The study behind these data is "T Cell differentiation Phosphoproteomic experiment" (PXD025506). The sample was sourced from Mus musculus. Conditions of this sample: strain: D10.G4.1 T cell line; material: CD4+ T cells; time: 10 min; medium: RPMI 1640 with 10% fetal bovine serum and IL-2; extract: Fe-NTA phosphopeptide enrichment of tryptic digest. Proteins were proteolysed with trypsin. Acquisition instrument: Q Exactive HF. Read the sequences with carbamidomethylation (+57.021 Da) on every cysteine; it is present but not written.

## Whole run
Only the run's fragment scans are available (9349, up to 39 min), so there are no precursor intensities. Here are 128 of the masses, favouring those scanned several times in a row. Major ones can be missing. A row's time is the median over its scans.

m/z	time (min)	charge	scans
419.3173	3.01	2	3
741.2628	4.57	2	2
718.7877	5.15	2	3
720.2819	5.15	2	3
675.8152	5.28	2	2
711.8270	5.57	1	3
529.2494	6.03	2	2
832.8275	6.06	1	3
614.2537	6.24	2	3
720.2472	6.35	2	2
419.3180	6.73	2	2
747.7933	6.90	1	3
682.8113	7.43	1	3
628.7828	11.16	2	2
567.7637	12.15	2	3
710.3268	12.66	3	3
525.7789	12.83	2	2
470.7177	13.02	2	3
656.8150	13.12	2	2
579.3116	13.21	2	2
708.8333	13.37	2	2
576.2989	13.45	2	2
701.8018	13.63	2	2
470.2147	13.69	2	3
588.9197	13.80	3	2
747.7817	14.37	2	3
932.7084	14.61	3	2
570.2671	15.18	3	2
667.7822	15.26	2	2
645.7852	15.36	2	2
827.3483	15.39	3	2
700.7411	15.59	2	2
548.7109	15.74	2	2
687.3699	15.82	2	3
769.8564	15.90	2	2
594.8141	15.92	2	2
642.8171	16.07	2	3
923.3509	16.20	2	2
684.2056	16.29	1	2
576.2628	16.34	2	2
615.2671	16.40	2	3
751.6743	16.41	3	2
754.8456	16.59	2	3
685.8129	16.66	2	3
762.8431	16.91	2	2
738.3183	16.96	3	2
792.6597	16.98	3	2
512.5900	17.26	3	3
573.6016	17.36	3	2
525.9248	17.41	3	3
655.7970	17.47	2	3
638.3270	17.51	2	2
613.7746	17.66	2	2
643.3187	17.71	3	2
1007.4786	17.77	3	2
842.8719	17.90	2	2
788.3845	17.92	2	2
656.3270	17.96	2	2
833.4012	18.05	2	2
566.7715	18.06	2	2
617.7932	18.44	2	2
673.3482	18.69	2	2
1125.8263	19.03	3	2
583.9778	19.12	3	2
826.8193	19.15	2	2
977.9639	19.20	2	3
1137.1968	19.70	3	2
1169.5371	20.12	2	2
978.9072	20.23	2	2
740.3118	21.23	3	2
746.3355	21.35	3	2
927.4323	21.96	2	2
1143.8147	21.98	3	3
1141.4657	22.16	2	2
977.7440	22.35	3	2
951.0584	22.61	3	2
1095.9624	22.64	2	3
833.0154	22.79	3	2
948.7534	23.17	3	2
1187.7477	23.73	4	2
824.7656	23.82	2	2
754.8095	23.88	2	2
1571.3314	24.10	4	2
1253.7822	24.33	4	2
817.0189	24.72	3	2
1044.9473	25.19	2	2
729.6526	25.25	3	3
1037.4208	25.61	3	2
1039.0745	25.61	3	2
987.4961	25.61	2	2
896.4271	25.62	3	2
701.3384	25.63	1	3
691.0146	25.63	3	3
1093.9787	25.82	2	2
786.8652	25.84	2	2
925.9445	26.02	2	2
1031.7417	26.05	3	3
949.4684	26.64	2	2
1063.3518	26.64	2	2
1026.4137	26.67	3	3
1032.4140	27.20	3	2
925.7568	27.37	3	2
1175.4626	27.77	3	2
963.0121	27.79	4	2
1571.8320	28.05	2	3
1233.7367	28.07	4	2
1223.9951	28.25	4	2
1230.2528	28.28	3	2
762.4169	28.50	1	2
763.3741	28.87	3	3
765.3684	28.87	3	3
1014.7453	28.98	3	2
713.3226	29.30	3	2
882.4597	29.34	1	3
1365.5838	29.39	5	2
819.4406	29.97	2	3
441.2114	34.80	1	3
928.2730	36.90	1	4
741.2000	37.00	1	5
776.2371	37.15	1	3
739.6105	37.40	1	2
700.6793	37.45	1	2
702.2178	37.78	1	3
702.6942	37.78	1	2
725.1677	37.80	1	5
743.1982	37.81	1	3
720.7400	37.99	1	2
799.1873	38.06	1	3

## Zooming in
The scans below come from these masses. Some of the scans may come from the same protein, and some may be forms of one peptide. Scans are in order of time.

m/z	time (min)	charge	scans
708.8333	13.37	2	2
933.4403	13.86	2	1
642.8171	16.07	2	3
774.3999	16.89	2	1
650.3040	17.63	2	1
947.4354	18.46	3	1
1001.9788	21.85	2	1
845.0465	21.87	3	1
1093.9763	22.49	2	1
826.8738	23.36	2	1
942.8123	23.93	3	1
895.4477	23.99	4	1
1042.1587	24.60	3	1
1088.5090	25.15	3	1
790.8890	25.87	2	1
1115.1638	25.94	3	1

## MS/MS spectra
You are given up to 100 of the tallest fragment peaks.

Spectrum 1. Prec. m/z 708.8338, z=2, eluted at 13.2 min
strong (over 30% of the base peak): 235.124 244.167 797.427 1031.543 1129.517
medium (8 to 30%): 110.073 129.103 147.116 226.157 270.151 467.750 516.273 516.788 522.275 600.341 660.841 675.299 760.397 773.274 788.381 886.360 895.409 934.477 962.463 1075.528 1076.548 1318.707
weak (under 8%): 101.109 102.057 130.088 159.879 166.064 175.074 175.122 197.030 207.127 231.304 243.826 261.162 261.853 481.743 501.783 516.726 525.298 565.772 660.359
Peak assignments:
y(1) +K: 147.12
y(2) +P: 244.17
y(5) +ENL: 600.34
y(7) +S[+79.9663]Q: 895.41
y(8)²⁺ +H: 516.73
y(9) +P: 1129.52
b(2) +SS: 175.07
b(5) +LPH: 522.28
y(1)-H2O: 129.10
y(1)-NH3: 130.09
y(2)-H2O: 226.16
y(7)-H3PO4: 797.43
y(8)-H3PO4: 934.48
y(8)-H3PO4²⁺: 467.75
y(9)-H3PO4: 1031.54
y(9)-H3PO4²⁺: 516.27
b(3)-H2O: 270.15
b(9)-H3PO4: 962.46
b(10)-H3PO4: 1075.53
int(PHS[+79.9663]QEN): 773.27
imm K: 101.11
imm E: 102.06
imm H: 110.07
Likeliest peptide: SSLPHS[+79.9663]QENLPK
Match confidence: secure
Source protein: Interferon regulatory factor 3 (Irf3, P70671)

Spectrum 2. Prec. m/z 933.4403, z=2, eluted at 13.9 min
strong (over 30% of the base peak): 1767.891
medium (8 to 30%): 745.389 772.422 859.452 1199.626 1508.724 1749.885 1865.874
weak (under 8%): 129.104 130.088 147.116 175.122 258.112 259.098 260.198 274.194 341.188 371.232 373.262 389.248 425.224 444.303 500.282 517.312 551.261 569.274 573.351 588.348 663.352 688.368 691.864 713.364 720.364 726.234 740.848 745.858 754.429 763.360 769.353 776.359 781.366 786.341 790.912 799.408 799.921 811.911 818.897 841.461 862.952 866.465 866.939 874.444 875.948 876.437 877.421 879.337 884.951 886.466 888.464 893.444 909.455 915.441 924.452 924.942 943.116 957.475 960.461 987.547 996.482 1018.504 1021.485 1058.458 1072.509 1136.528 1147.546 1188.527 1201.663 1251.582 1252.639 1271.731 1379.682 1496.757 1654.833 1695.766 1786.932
Peak assignments:
y(2) +LK: 260.20
y(7): 772.42
y(8) +S: 859.45
y(9) +K: 987.55
y(11) +PD: 1199.63
y(14)²⁺ +GGS[+79.9663]: 740.85
y(15)²⁺ +G: 769.35
y(17) +TG: 1695.77
b(10): 879.34
y(1)-H2O: 129.10
y(1)-NH3: 130.09
y(3)-H2O: 371.23
y(13)-H3PO4²⁺: 663.35
y(15)-H3PO4²⁺: 720.36
y(16)-H3PO4: 1496.76
y(17)-H3PO4²⁺: 799.41
y(18)-H3PO4: 1654.83
b(8)-H3PO4: 569.27
b(11)-H3PO4: 909.46
b(12)-H3PO4: 996.48
b(15)-H3PO4: 1251.58
b(16)-H3PO4: 1379.68
b(17)-H3PO4: 1508.72
prec: 1865.87
Likeliest peptide: LGTGGGGS[+79.9663]PDKSPSAQELK
Match confidence: secure
Source protein: E3 ubiquitin-protein ligase CHIP (Stub1, Q9WUD1)

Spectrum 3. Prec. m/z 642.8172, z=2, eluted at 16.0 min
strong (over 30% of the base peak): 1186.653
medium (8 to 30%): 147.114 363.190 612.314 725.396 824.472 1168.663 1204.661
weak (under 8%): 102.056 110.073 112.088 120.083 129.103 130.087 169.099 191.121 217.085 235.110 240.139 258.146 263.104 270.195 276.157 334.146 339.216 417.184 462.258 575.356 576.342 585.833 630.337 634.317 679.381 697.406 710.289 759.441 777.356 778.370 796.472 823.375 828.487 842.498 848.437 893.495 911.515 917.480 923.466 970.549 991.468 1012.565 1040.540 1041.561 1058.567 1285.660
Peak assignments:
y(1) +K: 147.11
y(2) +E: 276.16
y(3) +S: 363.19
y(4) +V: 462.26
y(8): 848.44
b(2) +RL: 270.20
b(6): 710.29
b(7) +I: 823.38
y(1)-H2O: 129.10
y(1)-NH3: 130.09
y(2)-H2O: 258.15
b(3)-H3PO4: 339.22
b(6)-H3PO4: 612.31
b(7)-H3PO4: 725.40
b(8)-H3PO4: 824.47
b(9)-H2O: 991.47
b(10)-H3PO4: 1040.54
imm E: 102.06
imm R-NH3: 112.09
Likeliest peptide: RLS[+79.9663]ASDIVSEK
Match confidence: probable
Source protein: Zinc finger, C3H1-type containing (Zfc3h1, B2RT41)

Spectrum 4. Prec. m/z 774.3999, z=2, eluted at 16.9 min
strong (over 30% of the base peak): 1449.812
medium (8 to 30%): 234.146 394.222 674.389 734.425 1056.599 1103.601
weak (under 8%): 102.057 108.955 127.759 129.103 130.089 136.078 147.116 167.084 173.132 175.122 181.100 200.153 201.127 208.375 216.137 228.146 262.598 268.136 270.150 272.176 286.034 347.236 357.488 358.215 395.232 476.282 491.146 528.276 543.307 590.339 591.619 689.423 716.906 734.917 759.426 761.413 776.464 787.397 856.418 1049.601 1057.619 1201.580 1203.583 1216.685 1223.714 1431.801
Peak assignments:
y(1) +K: 147.12
y(2) +S: 234.15
y(3) +L: 347.24
y(4) +E: 476.28
y(6) +PT: 674.39
y(7) +S: 761.41
y(10) +PVV: 1056.60
b(2) +RA: 228.15
b(7): 787.40
b(11): 1201.58
y(1)-H2O: 129.10
y(1)-NH3: 130.09
y(2)-H2O: 216.14
b(4)-H3PO4: 394.22
b(6)-H3PO4: 590.34
b(7)-H3PO4: 689.42
b(8)-H3PO4: 776.46
b(8)-H2O: 856.42
b(11)-H3PO4: 1103.60
b(12)-H3PO4: 1216.69
a(2): 200.15
int(PTELS): 528.28
imm E: 102.06
Likeliest peptide: RAPS[+79.9663]PVVSPTELSK
Match confidence: secure
Source protein: SH3 and multiple ankyrin repeat domains protein 2 (Shank2, Q80Z38)

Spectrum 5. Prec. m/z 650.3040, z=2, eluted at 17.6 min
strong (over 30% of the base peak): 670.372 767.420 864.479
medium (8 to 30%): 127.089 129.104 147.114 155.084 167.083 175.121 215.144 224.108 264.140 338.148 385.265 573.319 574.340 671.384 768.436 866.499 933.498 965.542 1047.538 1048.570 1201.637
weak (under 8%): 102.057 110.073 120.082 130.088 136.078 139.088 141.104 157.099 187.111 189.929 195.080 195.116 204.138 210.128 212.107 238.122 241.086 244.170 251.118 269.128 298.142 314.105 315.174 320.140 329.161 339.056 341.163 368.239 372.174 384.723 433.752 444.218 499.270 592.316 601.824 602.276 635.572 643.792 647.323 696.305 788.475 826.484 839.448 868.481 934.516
Peak assignments:
y(1) +R: 175.12
y(5): 573.32
y(6) +P: 670.37
y(7) +P: 767.42
y(8) +P: 864.48
b(2) +GP: 155.08
b(3) +N: 269.13
y(4)-NH3: 499.27
y(9)-H3PO4: 933.50
y(10)-H3PO4: 1047.54
b(3)-H2O: 251.12
b(4)-H3PO4: 338.15
a(2): 127.09
Likeliest peptide: GPNS[+79.9663]PPPGMPLR
Match confidence: secure
Source protein: ATPase PAAT (Paat, Q9D2Q3)

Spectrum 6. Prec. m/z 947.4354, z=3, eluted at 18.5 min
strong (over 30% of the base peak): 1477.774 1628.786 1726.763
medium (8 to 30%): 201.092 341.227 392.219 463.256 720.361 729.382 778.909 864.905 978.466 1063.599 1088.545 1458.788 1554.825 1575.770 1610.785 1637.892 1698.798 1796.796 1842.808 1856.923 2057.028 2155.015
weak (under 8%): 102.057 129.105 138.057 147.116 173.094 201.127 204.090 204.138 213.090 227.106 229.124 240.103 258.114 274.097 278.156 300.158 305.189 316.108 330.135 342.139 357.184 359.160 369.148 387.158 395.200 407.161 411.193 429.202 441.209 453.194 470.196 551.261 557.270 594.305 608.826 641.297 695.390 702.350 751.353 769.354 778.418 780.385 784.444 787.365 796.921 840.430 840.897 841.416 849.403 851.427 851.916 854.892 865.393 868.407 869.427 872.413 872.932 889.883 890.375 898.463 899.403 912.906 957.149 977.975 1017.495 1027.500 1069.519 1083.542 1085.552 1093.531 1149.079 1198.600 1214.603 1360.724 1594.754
Peak assignments:
y(1) +K: 147.12
y(2) +G: 204.14
y(3) +T: 305.19
y(4) +S: 392.22
y(5) +A: 463.26
y(8) +GAE: 720.36
y(9) +E: 849.40
y(17): 1726.76
y(21): 2155.02
b(2) +AE: 201.09
b(3) +V: 300.16
b(4) +E: 429.20
y(1)-H2O: 129.11
y(8)-H2O: 702.35
y(11)-H3PO4: 1017.50
y(17)-H3PO4: 1628.79
y(18)-H3PO4²⁺: 872.41
y(19)-H3PO4: 1856.92
y(21)-H3PO4: 2057.03
y(22)-H3PO4²⁺: 1093.53
b(4)-H2O: 411.19
b(8)-H2O: 868.41
a(2): 173.09
int(QET): 359.16
int(EQE): 387.16
imm E: 102.06
Likeliest peptide: AEVEQETVLDPEGEKAS[+79.9663]VEGAEASTGK
Match confidence: secure
Source protein: Probable RNA-binding protein 19 (Rbm19, Q8R3C6)

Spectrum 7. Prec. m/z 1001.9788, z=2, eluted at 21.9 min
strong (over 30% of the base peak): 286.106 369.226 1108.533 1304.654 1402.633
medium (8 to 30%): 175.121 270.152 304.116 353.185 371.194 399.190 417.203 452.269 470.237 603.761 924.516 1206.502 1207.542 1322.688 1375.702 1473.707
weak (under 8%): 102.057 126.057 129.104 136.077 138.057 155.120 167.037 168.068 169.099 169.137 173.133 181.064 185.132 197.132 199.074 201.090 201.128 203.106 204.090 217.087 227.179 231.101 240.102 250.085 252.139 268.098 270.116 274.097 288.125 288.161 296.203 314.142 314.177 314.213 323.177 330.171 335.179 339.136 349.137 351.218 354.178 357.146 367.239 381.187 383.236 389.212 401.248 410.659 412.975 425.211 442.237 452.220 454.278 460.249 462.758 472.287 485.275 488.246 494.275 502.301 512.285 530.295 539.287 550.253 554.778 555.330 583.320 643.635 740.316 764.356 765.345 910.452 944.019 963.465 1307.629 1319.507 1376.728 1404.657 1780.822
Peak assignments:
y(1) +R: 175.12
y(3) +PP: 369.23
y(10): 1206.50
y(10)²⁺: 603.76
y(12) +PV: 1402.63
b(2) +ES: 217.09
b(3) +S: 304.12
b(4) +I: 417.20
b(5) +I: 530.30
y(3)-H2O: 351.22
y(4)-H3PO4: 452.27
y(10)-H3PO4: 1108.53
y(10)-H3PO4²⁺: 554.78
y(12)-H3PO4: 1304.65
y(13)-H3PO4: 1375.70
b(2)-H2O: 199.07
b(3)-H2O: 286.11
b(4)-H2O: 399.19
b(6)-H2O: 583.32
a(1): 102.06
int(AP): 169.10
int(IA): 185.13
int(TE-CO): 203.11
int(II): 227.18
int(TE): 231.10
Likeliest peptide: ESSIIAPVPTEDVDT[+79.9663]PPR
Match confidence: probable
Source protein: Histone-lysine N-methyltransferase EZH2 (Ezh2, Q61188)

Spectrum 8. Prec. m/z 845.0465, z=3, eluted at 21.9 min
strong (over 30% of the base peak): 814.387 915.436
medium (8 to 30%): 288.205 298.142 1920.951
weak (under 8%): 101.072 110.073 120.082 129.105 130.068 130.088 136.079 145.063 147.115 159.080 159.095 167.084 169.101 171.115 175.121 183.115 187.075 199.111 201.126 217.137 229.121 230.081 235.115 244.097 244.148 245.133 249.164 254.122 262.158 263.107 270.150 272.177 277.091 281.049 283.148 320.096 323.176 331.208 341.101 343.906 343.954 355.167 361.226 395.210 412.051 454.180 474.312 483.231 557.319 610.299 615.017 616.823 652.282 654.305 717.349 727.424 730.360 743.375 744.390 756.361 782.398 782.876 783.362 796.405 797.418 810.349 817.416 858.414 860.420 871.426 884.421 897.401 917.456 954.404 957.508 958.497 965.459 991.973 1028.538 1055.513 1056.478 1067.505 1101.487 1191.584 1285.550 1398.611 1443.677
Peak assignments: none made
Likeliest peptide: no confident match

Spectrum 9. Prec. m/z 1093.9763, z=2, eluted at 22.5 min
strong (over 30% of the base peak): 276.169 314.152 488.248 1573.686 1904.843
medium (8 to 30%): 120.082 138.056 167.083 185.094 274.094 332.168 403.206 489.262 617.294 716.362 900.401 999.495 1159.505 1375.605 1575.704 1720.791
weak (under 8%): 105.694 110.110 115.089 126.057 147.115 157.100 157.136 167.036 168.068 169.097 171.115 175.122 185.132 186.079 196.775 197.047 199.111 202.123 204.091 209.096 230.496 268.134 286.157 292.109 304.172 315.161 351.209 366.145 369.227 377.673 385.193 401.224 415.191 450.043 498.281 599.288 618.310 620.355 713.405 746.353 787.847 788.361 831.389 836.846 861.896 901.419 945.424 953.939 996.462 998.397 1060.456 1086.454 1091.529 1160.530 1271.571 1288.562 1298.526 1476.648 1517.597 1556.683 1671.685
Peak assignments:
y(1) +R: 175.12
y(2) +T: 276.17
y(4) +PD: 488.25
y(5) +E: 617.29
y(6) +V: 716.36
y(7) +D: 831.39
y(8) +S[+79.9663]: 998.40
y(14): 1671.69
b(2) +AL: 185.13
y(5)-H2O: 599.29
y(8)-H3PO4: 900.40
y(9)-H3PO4: 999.50
y(10)-H3PO4: 1159.51
y(11)-H3PO4: 1288.56
y(12)-H3PO4: 1375.61
y(13)-H3PO4: 1476.65
y(14)-H3PO4: 1573.69
y(15)-H3PO4: 1720.79
y(17)-H3PO4: 1904.84
b(4)-H2O: 351.21
b(5)-H2O: 498.28
a(2): 157.14
int(PS-CO): 157.10
int(PS-H2O): 167.08
int(PT-CO): 171.12
int(PS): 185.09
int(PT): 199.11
imm F: 120.08
Likeliest peptide: ALPSFPTSECVS[+79.9663]DVEPDTR
Match confidence: secure
Source protein: ATP-dependent RNA helicase DDX54 (Ddx54, Q8K4L0)

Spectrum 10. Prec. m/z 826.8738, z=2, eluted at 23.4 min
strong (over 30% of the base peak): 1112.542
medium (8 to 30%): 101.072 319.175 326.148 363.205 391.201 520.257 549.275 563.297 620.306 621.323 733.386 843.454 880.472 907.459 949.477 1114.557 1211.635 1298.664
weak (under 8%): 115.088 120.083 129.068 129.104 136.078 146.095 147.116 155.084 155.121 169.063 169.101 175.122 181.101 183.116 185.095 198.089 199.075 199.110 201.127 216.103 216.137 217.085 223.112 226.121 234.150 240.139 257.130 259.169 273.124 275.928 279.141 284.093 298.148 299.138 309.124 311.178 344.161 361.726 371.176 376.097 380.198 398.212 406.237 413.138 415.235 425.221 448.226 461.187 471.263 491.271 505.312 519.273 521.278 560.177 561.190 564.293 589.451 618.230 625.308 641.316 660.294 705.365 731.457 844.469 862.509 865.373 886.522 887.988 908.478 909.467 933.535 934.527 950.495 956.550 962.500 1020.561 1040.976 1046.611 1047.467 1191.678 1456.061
Peak assignments:
y(1) +R: 175.12
y(3) +GS: 319.18
y(4) +E: 448.23
y(5) +T: 549.28
y(6) +A: 620.31
y(7) +L: 733.39
y(8) +F: 880.47
y(9) +S[+79.9663]: 1047.47
b(2) +AG: 129.07
b(3) +Q: 257.13
b(4) +S: 344.16
y(9)-H3PO4: 949.48
y(10)-H3PO4: 1112.54
y(11)-H3PO4: 1211.64
y(12)-H3PO4: 1298.66
b(4)-H2O: 326.15
b(5)-H2O: 425.22
a(2): 101.07
int(GQS): 273.12
imm F: 120.08
imm Y: 136.08
Likeliest peptide: AGQSVYS[+79.9663]FLATEGSR
Match confidence: secure
Source protein: ATP-dependent RNA helicase DHX58 (Dhx58, Q99J87)

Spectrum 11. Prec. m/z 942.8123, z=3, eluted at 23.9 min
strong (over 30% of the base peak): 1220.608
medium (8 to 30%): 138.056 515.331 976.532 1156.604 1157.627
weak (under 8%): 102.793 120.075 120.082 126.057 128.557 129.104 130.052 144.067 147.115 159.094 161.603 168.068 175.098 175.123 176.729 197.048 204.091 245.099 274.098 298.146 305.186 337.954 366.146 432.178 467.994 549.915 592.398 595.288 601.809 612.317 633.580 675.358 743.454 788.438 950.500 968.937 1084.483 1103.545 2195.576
Peak assignments:
y(1) +K: 147.12
y(3) +GT: 305.19
y(5) +PL: 515.33
y(6) +C: 675.36
y(7) +L: 788.44
y(9) +ST: 976.53
y(11) +PM[+15.9949]: 1220.61
y(1)-H2O: 129.10
y(11)-H2O²⁺: 601.81
b(6)-H3PO4: 592.40
b(10)-H2O: 1103.55
int(PM[+15.9949]): 245.10
int(STEN): 432.18
Likeliest peptide: IKS[+79.9663]PAISTENISSVVPM[+15.9949]STLCPLGTK
Match confidence: outside chance
Next best: IKSPAISTENISS[+79.9663]VVPM[+15.9949]STLCPLGTK, outside chance; IKSPAISTENIS[+79.9663]SVVPM[+15.9949]STLCPLGTK, outside chance
Source protein: RAS guanyl-releasing protein 1 (Rasgrp1, Q9Z1S3), if the peptide is right

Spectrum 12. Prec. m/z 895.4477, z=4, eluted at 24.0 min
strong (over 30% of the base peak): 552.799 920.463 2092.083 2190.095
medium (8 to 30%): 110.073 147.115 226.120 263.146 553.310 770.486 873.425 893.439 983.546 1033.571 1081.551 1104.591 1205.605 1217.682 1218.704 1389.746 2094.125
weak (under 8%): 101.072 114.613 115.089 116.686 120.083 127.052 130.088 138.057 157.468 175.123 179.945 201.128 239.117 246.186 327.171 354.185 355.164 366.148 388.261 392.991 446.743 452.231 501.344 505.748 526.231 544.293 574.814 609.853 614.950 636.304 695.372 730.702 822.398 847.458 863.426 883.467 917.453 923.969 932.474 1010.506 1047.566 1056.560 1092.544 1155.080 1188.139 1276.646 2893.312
Peak assignments:
y(1) +K: 147.12
y(2) +V: 246.19
y(4) +AA: 388.26
y(5) +L: 501.34
y(8) +PTA: 770.49
y(11) +SGS[+79.9663]: 1081.55
y(21): 2190.10
y(21)³⁺: 730.70
b(5): 526.23
b(11): 1205.61
b(12) +A: 1276.65
b(13) +I: 1389.75
b(13)²⁺: 695.37
y(1)-NH3: 130.09
y(9)-NH3: 920.46
y(21)-H3PO4: 2092.08
int(SI): 201.13
int(PQ): 226.12
int(TH): 239.12
int(PQQ): 354.19
int(PQE): 355.16
imm Q: 101.07
imm H: 110.07
Likeliest peptide: GDPQQQSITHIAIPQEAYNAVHVSGS[+79.9663]PTALAAVK
Match confidence: favoured
Next best: GDPQQQSITHIAIPQEAYNAVHVS[+79.9663]GSPTALAAVK, outside chance
Source protein: Glutamine-rich 1 (Qrich1, G3X8R5)

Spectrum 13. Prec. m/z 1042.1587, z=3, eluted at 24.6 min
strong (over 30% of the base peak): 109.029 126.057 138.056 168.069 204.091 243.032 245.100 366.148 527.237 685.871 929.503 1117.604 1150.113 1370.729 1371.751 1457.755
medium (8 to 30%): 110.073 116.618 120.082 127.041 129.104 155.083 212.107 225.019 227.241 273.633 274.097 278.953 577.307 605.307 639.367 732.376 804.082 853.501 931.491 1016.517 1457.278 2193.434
Peak assignments:
y(9): 929.50
y(10) +S: 1016.52
y(11) +T: 1117.60
y(14) +PGV: 1370.73
y(14)²⁺: 685.87
y(22)²⁺: 1150.11
y(1)-H2O: 129.10
imm H: 110.07
Likeliest peptide: NS[+79.9663]PM[+15.9949]AQTPPCHLPNIPGVTSPGALIEDSK
Match confidence: outside chance
Next best: NSPM[+15.9949]AQT[+79.9663]PPCHLPNIPGVTSPGALIEDSK, outside chance
Source protein: Eukaryotic translation initiation factor 4E-binding protein 2 (Eif4ebp2, P70445), if the peptide is right

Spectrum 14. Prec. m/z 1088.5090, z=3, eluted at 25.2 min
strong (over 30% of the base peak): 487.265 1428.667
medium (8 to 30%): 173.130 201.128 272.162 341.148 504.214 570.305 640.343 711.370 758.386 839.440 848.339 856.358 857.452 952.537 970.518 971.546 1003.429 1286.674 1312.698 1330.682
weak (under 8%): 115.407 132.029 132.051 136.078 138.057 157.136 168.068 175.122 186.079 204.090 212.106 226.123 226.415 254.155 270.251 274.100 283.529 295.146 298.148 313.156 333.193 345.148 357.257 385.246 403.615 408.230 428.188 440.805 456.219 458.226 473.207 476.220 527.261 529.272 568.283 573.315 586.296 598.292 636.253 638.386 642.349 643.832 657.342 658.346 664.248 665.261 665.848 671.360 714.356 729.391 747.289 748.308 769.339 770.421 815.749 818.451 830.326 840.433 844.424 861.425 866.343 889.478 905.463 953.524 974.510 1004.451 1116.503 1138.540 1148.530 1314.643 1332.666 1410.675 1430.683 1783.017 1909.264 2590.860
Peak assignments:
y(1) +R: 175.12
y(3) +GT: 333.19
y(5) +PG: 487.27
y(7) +TT[+79.9663]: 769.34
y(8) +S: 856.36
y(9) +F: 1003.43
y(10) +L: 1116.50
y(14): 1428.67
b(2) +TV: 201.13
b(3) +A: 272.16
b(4) +I: 385.25
b(7) +SDA: 658.35
b(8) +A: 729.39
b(9) +Q: 857.45
b(10) +L: 970.52
y(6)-H3PO4: 570.31
y(7)-H3PO4: 671.36
y(8)-H3PO4: 758.39
y(9)-H3PO4: 905.46
y(14)-H3PO4: 1330.68
y(14)-H2O: 1410.68
y(14)-H3PO4²⁺: 665.85
b(3)-H2O: 254.16
b(7)-H2O: 640.34
b(8)-H2O: 711.37
b(9)-H2O: 839.44
a(2): 173.13
int(PGG): 212.11
int(PQD): 341.15
int(PQDY): 504.21
int(PQDYC): 664.25
imm Y: 136.08
Likeliest peptide: TVAISDAAQLPQDYCTTPGGTLFSTT[+79.9663]PGGTR
Match confidence: secure
Source protein: Eukaryotic translation initiation factor 4E-binding protein 2 (Eif4ebp2, P70445)

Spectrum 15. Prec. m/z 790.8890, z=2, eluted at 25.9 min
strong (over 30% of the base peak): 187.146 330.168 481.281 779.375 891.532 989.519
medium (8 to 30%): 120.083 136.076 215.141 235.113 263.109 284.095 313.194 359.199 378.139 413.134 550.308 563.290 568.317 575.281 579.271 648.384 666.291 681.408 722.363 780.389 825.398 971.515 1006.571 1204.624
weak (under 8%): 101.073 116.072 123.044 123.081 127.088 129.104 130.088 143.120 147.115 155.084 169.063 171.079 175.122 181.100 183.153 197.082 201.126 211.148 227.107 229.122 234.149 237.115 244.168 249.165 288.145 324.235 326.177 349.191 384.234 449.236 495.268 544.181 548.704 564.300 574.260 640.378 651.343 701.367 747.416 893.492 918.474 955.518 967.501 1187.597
Peak assignments:
y(1) +K: 147.12
y(2) +P: 244.17
y(6): 666.29
y(7) +L: 779.38
y(9) +PL: 989.52
b(2) +TL: 215.14
b(3) +D: 330.17
y(1)-H2O: 129.10
y(1)-NH3: 130.09
y(5)-H3PO4: 481.28
y(6)-H3PO4: 568.32
y(9)-H3PO4: 891.53
y(9)-H2O: 971.52
y(10)-H3PO4: 1006.57
b(5)-H2O: 574.26
a(2): 187.15
int(LS): 201.13
int(LD): 229.12
imm F: 120.08
Likeliest peptide: TLDFDPLLSPAS[+79.9663]PK
Match confidence: secure
Source protein: Akirin-2 (Akirin2, B1AXD8)

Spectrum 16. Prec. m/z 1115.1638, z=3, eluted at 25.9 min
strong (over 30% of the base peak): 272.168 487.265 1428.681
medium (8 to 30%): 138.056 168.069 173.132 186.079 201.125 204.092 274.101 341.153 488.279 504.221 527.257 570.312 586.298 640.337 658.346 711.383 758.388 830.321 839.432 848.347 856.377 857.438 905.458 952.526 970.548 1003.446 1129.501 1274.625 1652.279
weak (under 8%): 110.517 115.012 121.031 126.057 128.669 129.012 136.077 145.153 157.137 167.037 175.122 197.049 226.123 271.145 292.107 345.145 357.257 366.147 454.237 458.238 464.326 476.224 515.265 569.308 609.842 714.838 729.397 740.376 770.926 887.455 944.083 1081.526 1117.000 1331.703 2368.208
Compared with scan 14, this peptide measures about 79.96 Da heavier. Shared peaks include scan 14's b(7), b(8), b(9), y(1), y(5), y(8), y(9) and y(14).
Peak assignments:
y(1) +R: 175.12
y(5): 487.27
y(8) +STT[+79.9663]: 856.38
y(9) +F: 1003.45
y(14): 1428.68
y(14)²⁺: 714.84
b(2) +TV: 201.13
b(3) +A: 272.17
b(7): 658.35
b(8) +A: 729.40
b(9) +Q: 857.44
y(6)-H3PO4: 570.31
y(8)-H3PO4: 758.39
y(9)-H3PO4: 905.46
b(6)-H2O: 569.31
b(7)-H2O: 640.34
b(8)-H2O: 711.38
b(9)-H2O: 839.43
b(10)-H2O: 952.53
a(2): 173.13
int(AAQ): 271.15
int(SDAA): 345.15
int(LPQD): 454.24
imm Y: 136.08
Likeliest peptide: TVAISDAAQLPQDYCTT[+79.9663]PGGTLFSTT[+79.9663]PGGTR
Match confidence: uncertain
Next best: TVAISDAAQLPQDYCT[+79.9663]TPGGTLFSTT[+79.9663]PGGTR, outside chance; TVAISDAAQLPQDY[+79.9663]CTTPGGTLFSTT[+79.9663]PGGTR, outside chance; TVAISDAAQLPQDYCTT[+79.9663]PGGTLFS[+79.9663]TTPGGTR, outside chance
Source protein: Eukaryotic translation initiation factor 4E-binding protein 2 (Eif4ebp2, P70445)

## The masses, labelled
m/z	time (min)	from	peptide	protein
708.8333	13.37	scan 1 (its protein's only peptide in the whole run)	SSLPHS[+79.9663]QENLPK	Irf3 (rests on one peptide)
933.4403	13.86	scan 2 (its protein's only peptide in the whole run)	LGTGGGGS[+79.9663]PDKSPSAQELK	Stub1 (rests on one peptide)
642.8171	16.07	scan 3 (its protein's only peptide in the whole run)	RLS[+79.9663]ASDIVSEK	Zfc3h1 (rests on one peptide)
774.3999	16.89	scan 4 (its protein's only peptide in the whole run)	RAPS[+79.9663]PVVSPTELSK	Shank2 (rests on one peptide)
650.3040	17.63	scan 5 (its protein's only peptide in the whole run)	GPNS[+79.9663]PPPGMPLR	Paat (rests on one peptide)
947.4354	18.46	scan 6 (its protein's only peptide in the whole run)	AEVEQETVLDPEGEKAS[+79.9663]VEGAEASTGK	Rbm19 (rests on one peptide)
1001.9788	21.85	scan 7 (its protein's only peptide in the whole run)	ESSIIAPVPTEDVDT[+79.9663]PPR	Ezh2 (rests on one peptide)
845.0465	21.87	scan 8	not assigned	-
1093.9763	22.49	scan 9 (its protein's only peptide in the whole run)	ALPSFPTSECVS[+79.9663]DVEPDTR	Ddx54 (rests on one peptide)
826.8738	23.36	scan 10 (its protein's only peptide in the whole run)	AGQSVYS[+79.9663]FLATEGSR	Dhx58 (rests on one peptide)
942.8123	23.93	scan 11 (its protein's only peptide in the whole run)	IKS[+79.9663]PAISTENISSVVPM[+15.9949]STLCPLGTK (only a guess)	Rasgrp1, if the peptide is right (rests on one peptide)
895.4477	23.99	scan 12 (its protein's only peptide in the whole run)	GDPQQQSITHIAIPQEAYNAVHVSGS[+79.9663]PTALAAVK (site uncertain)	Qrich1 (rests on one peptide)
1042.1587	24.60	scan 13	NS[+79.9663]PM[+15.9949]AQTPPCHLPNIPGVTSPGALIEDSK (only a guess)	Eif4ebp2, if the peptide is right
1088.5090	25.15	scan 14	TVAISDAAQLPQDYCTTPGGTLFSTT[+79.9663]PGGTR	Eif4ebp2
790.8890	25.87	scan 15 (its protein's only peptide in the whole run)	TLDFDPLLSPAS[+79.9663]PK	Akirin2 (rests on one peptide)
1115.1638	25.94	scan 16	TVAISDAAQLPQDYCTT[+79.9663]PGGTLFSTT[+79.9663]PGGTR (site uncertain)	Eif4ebp2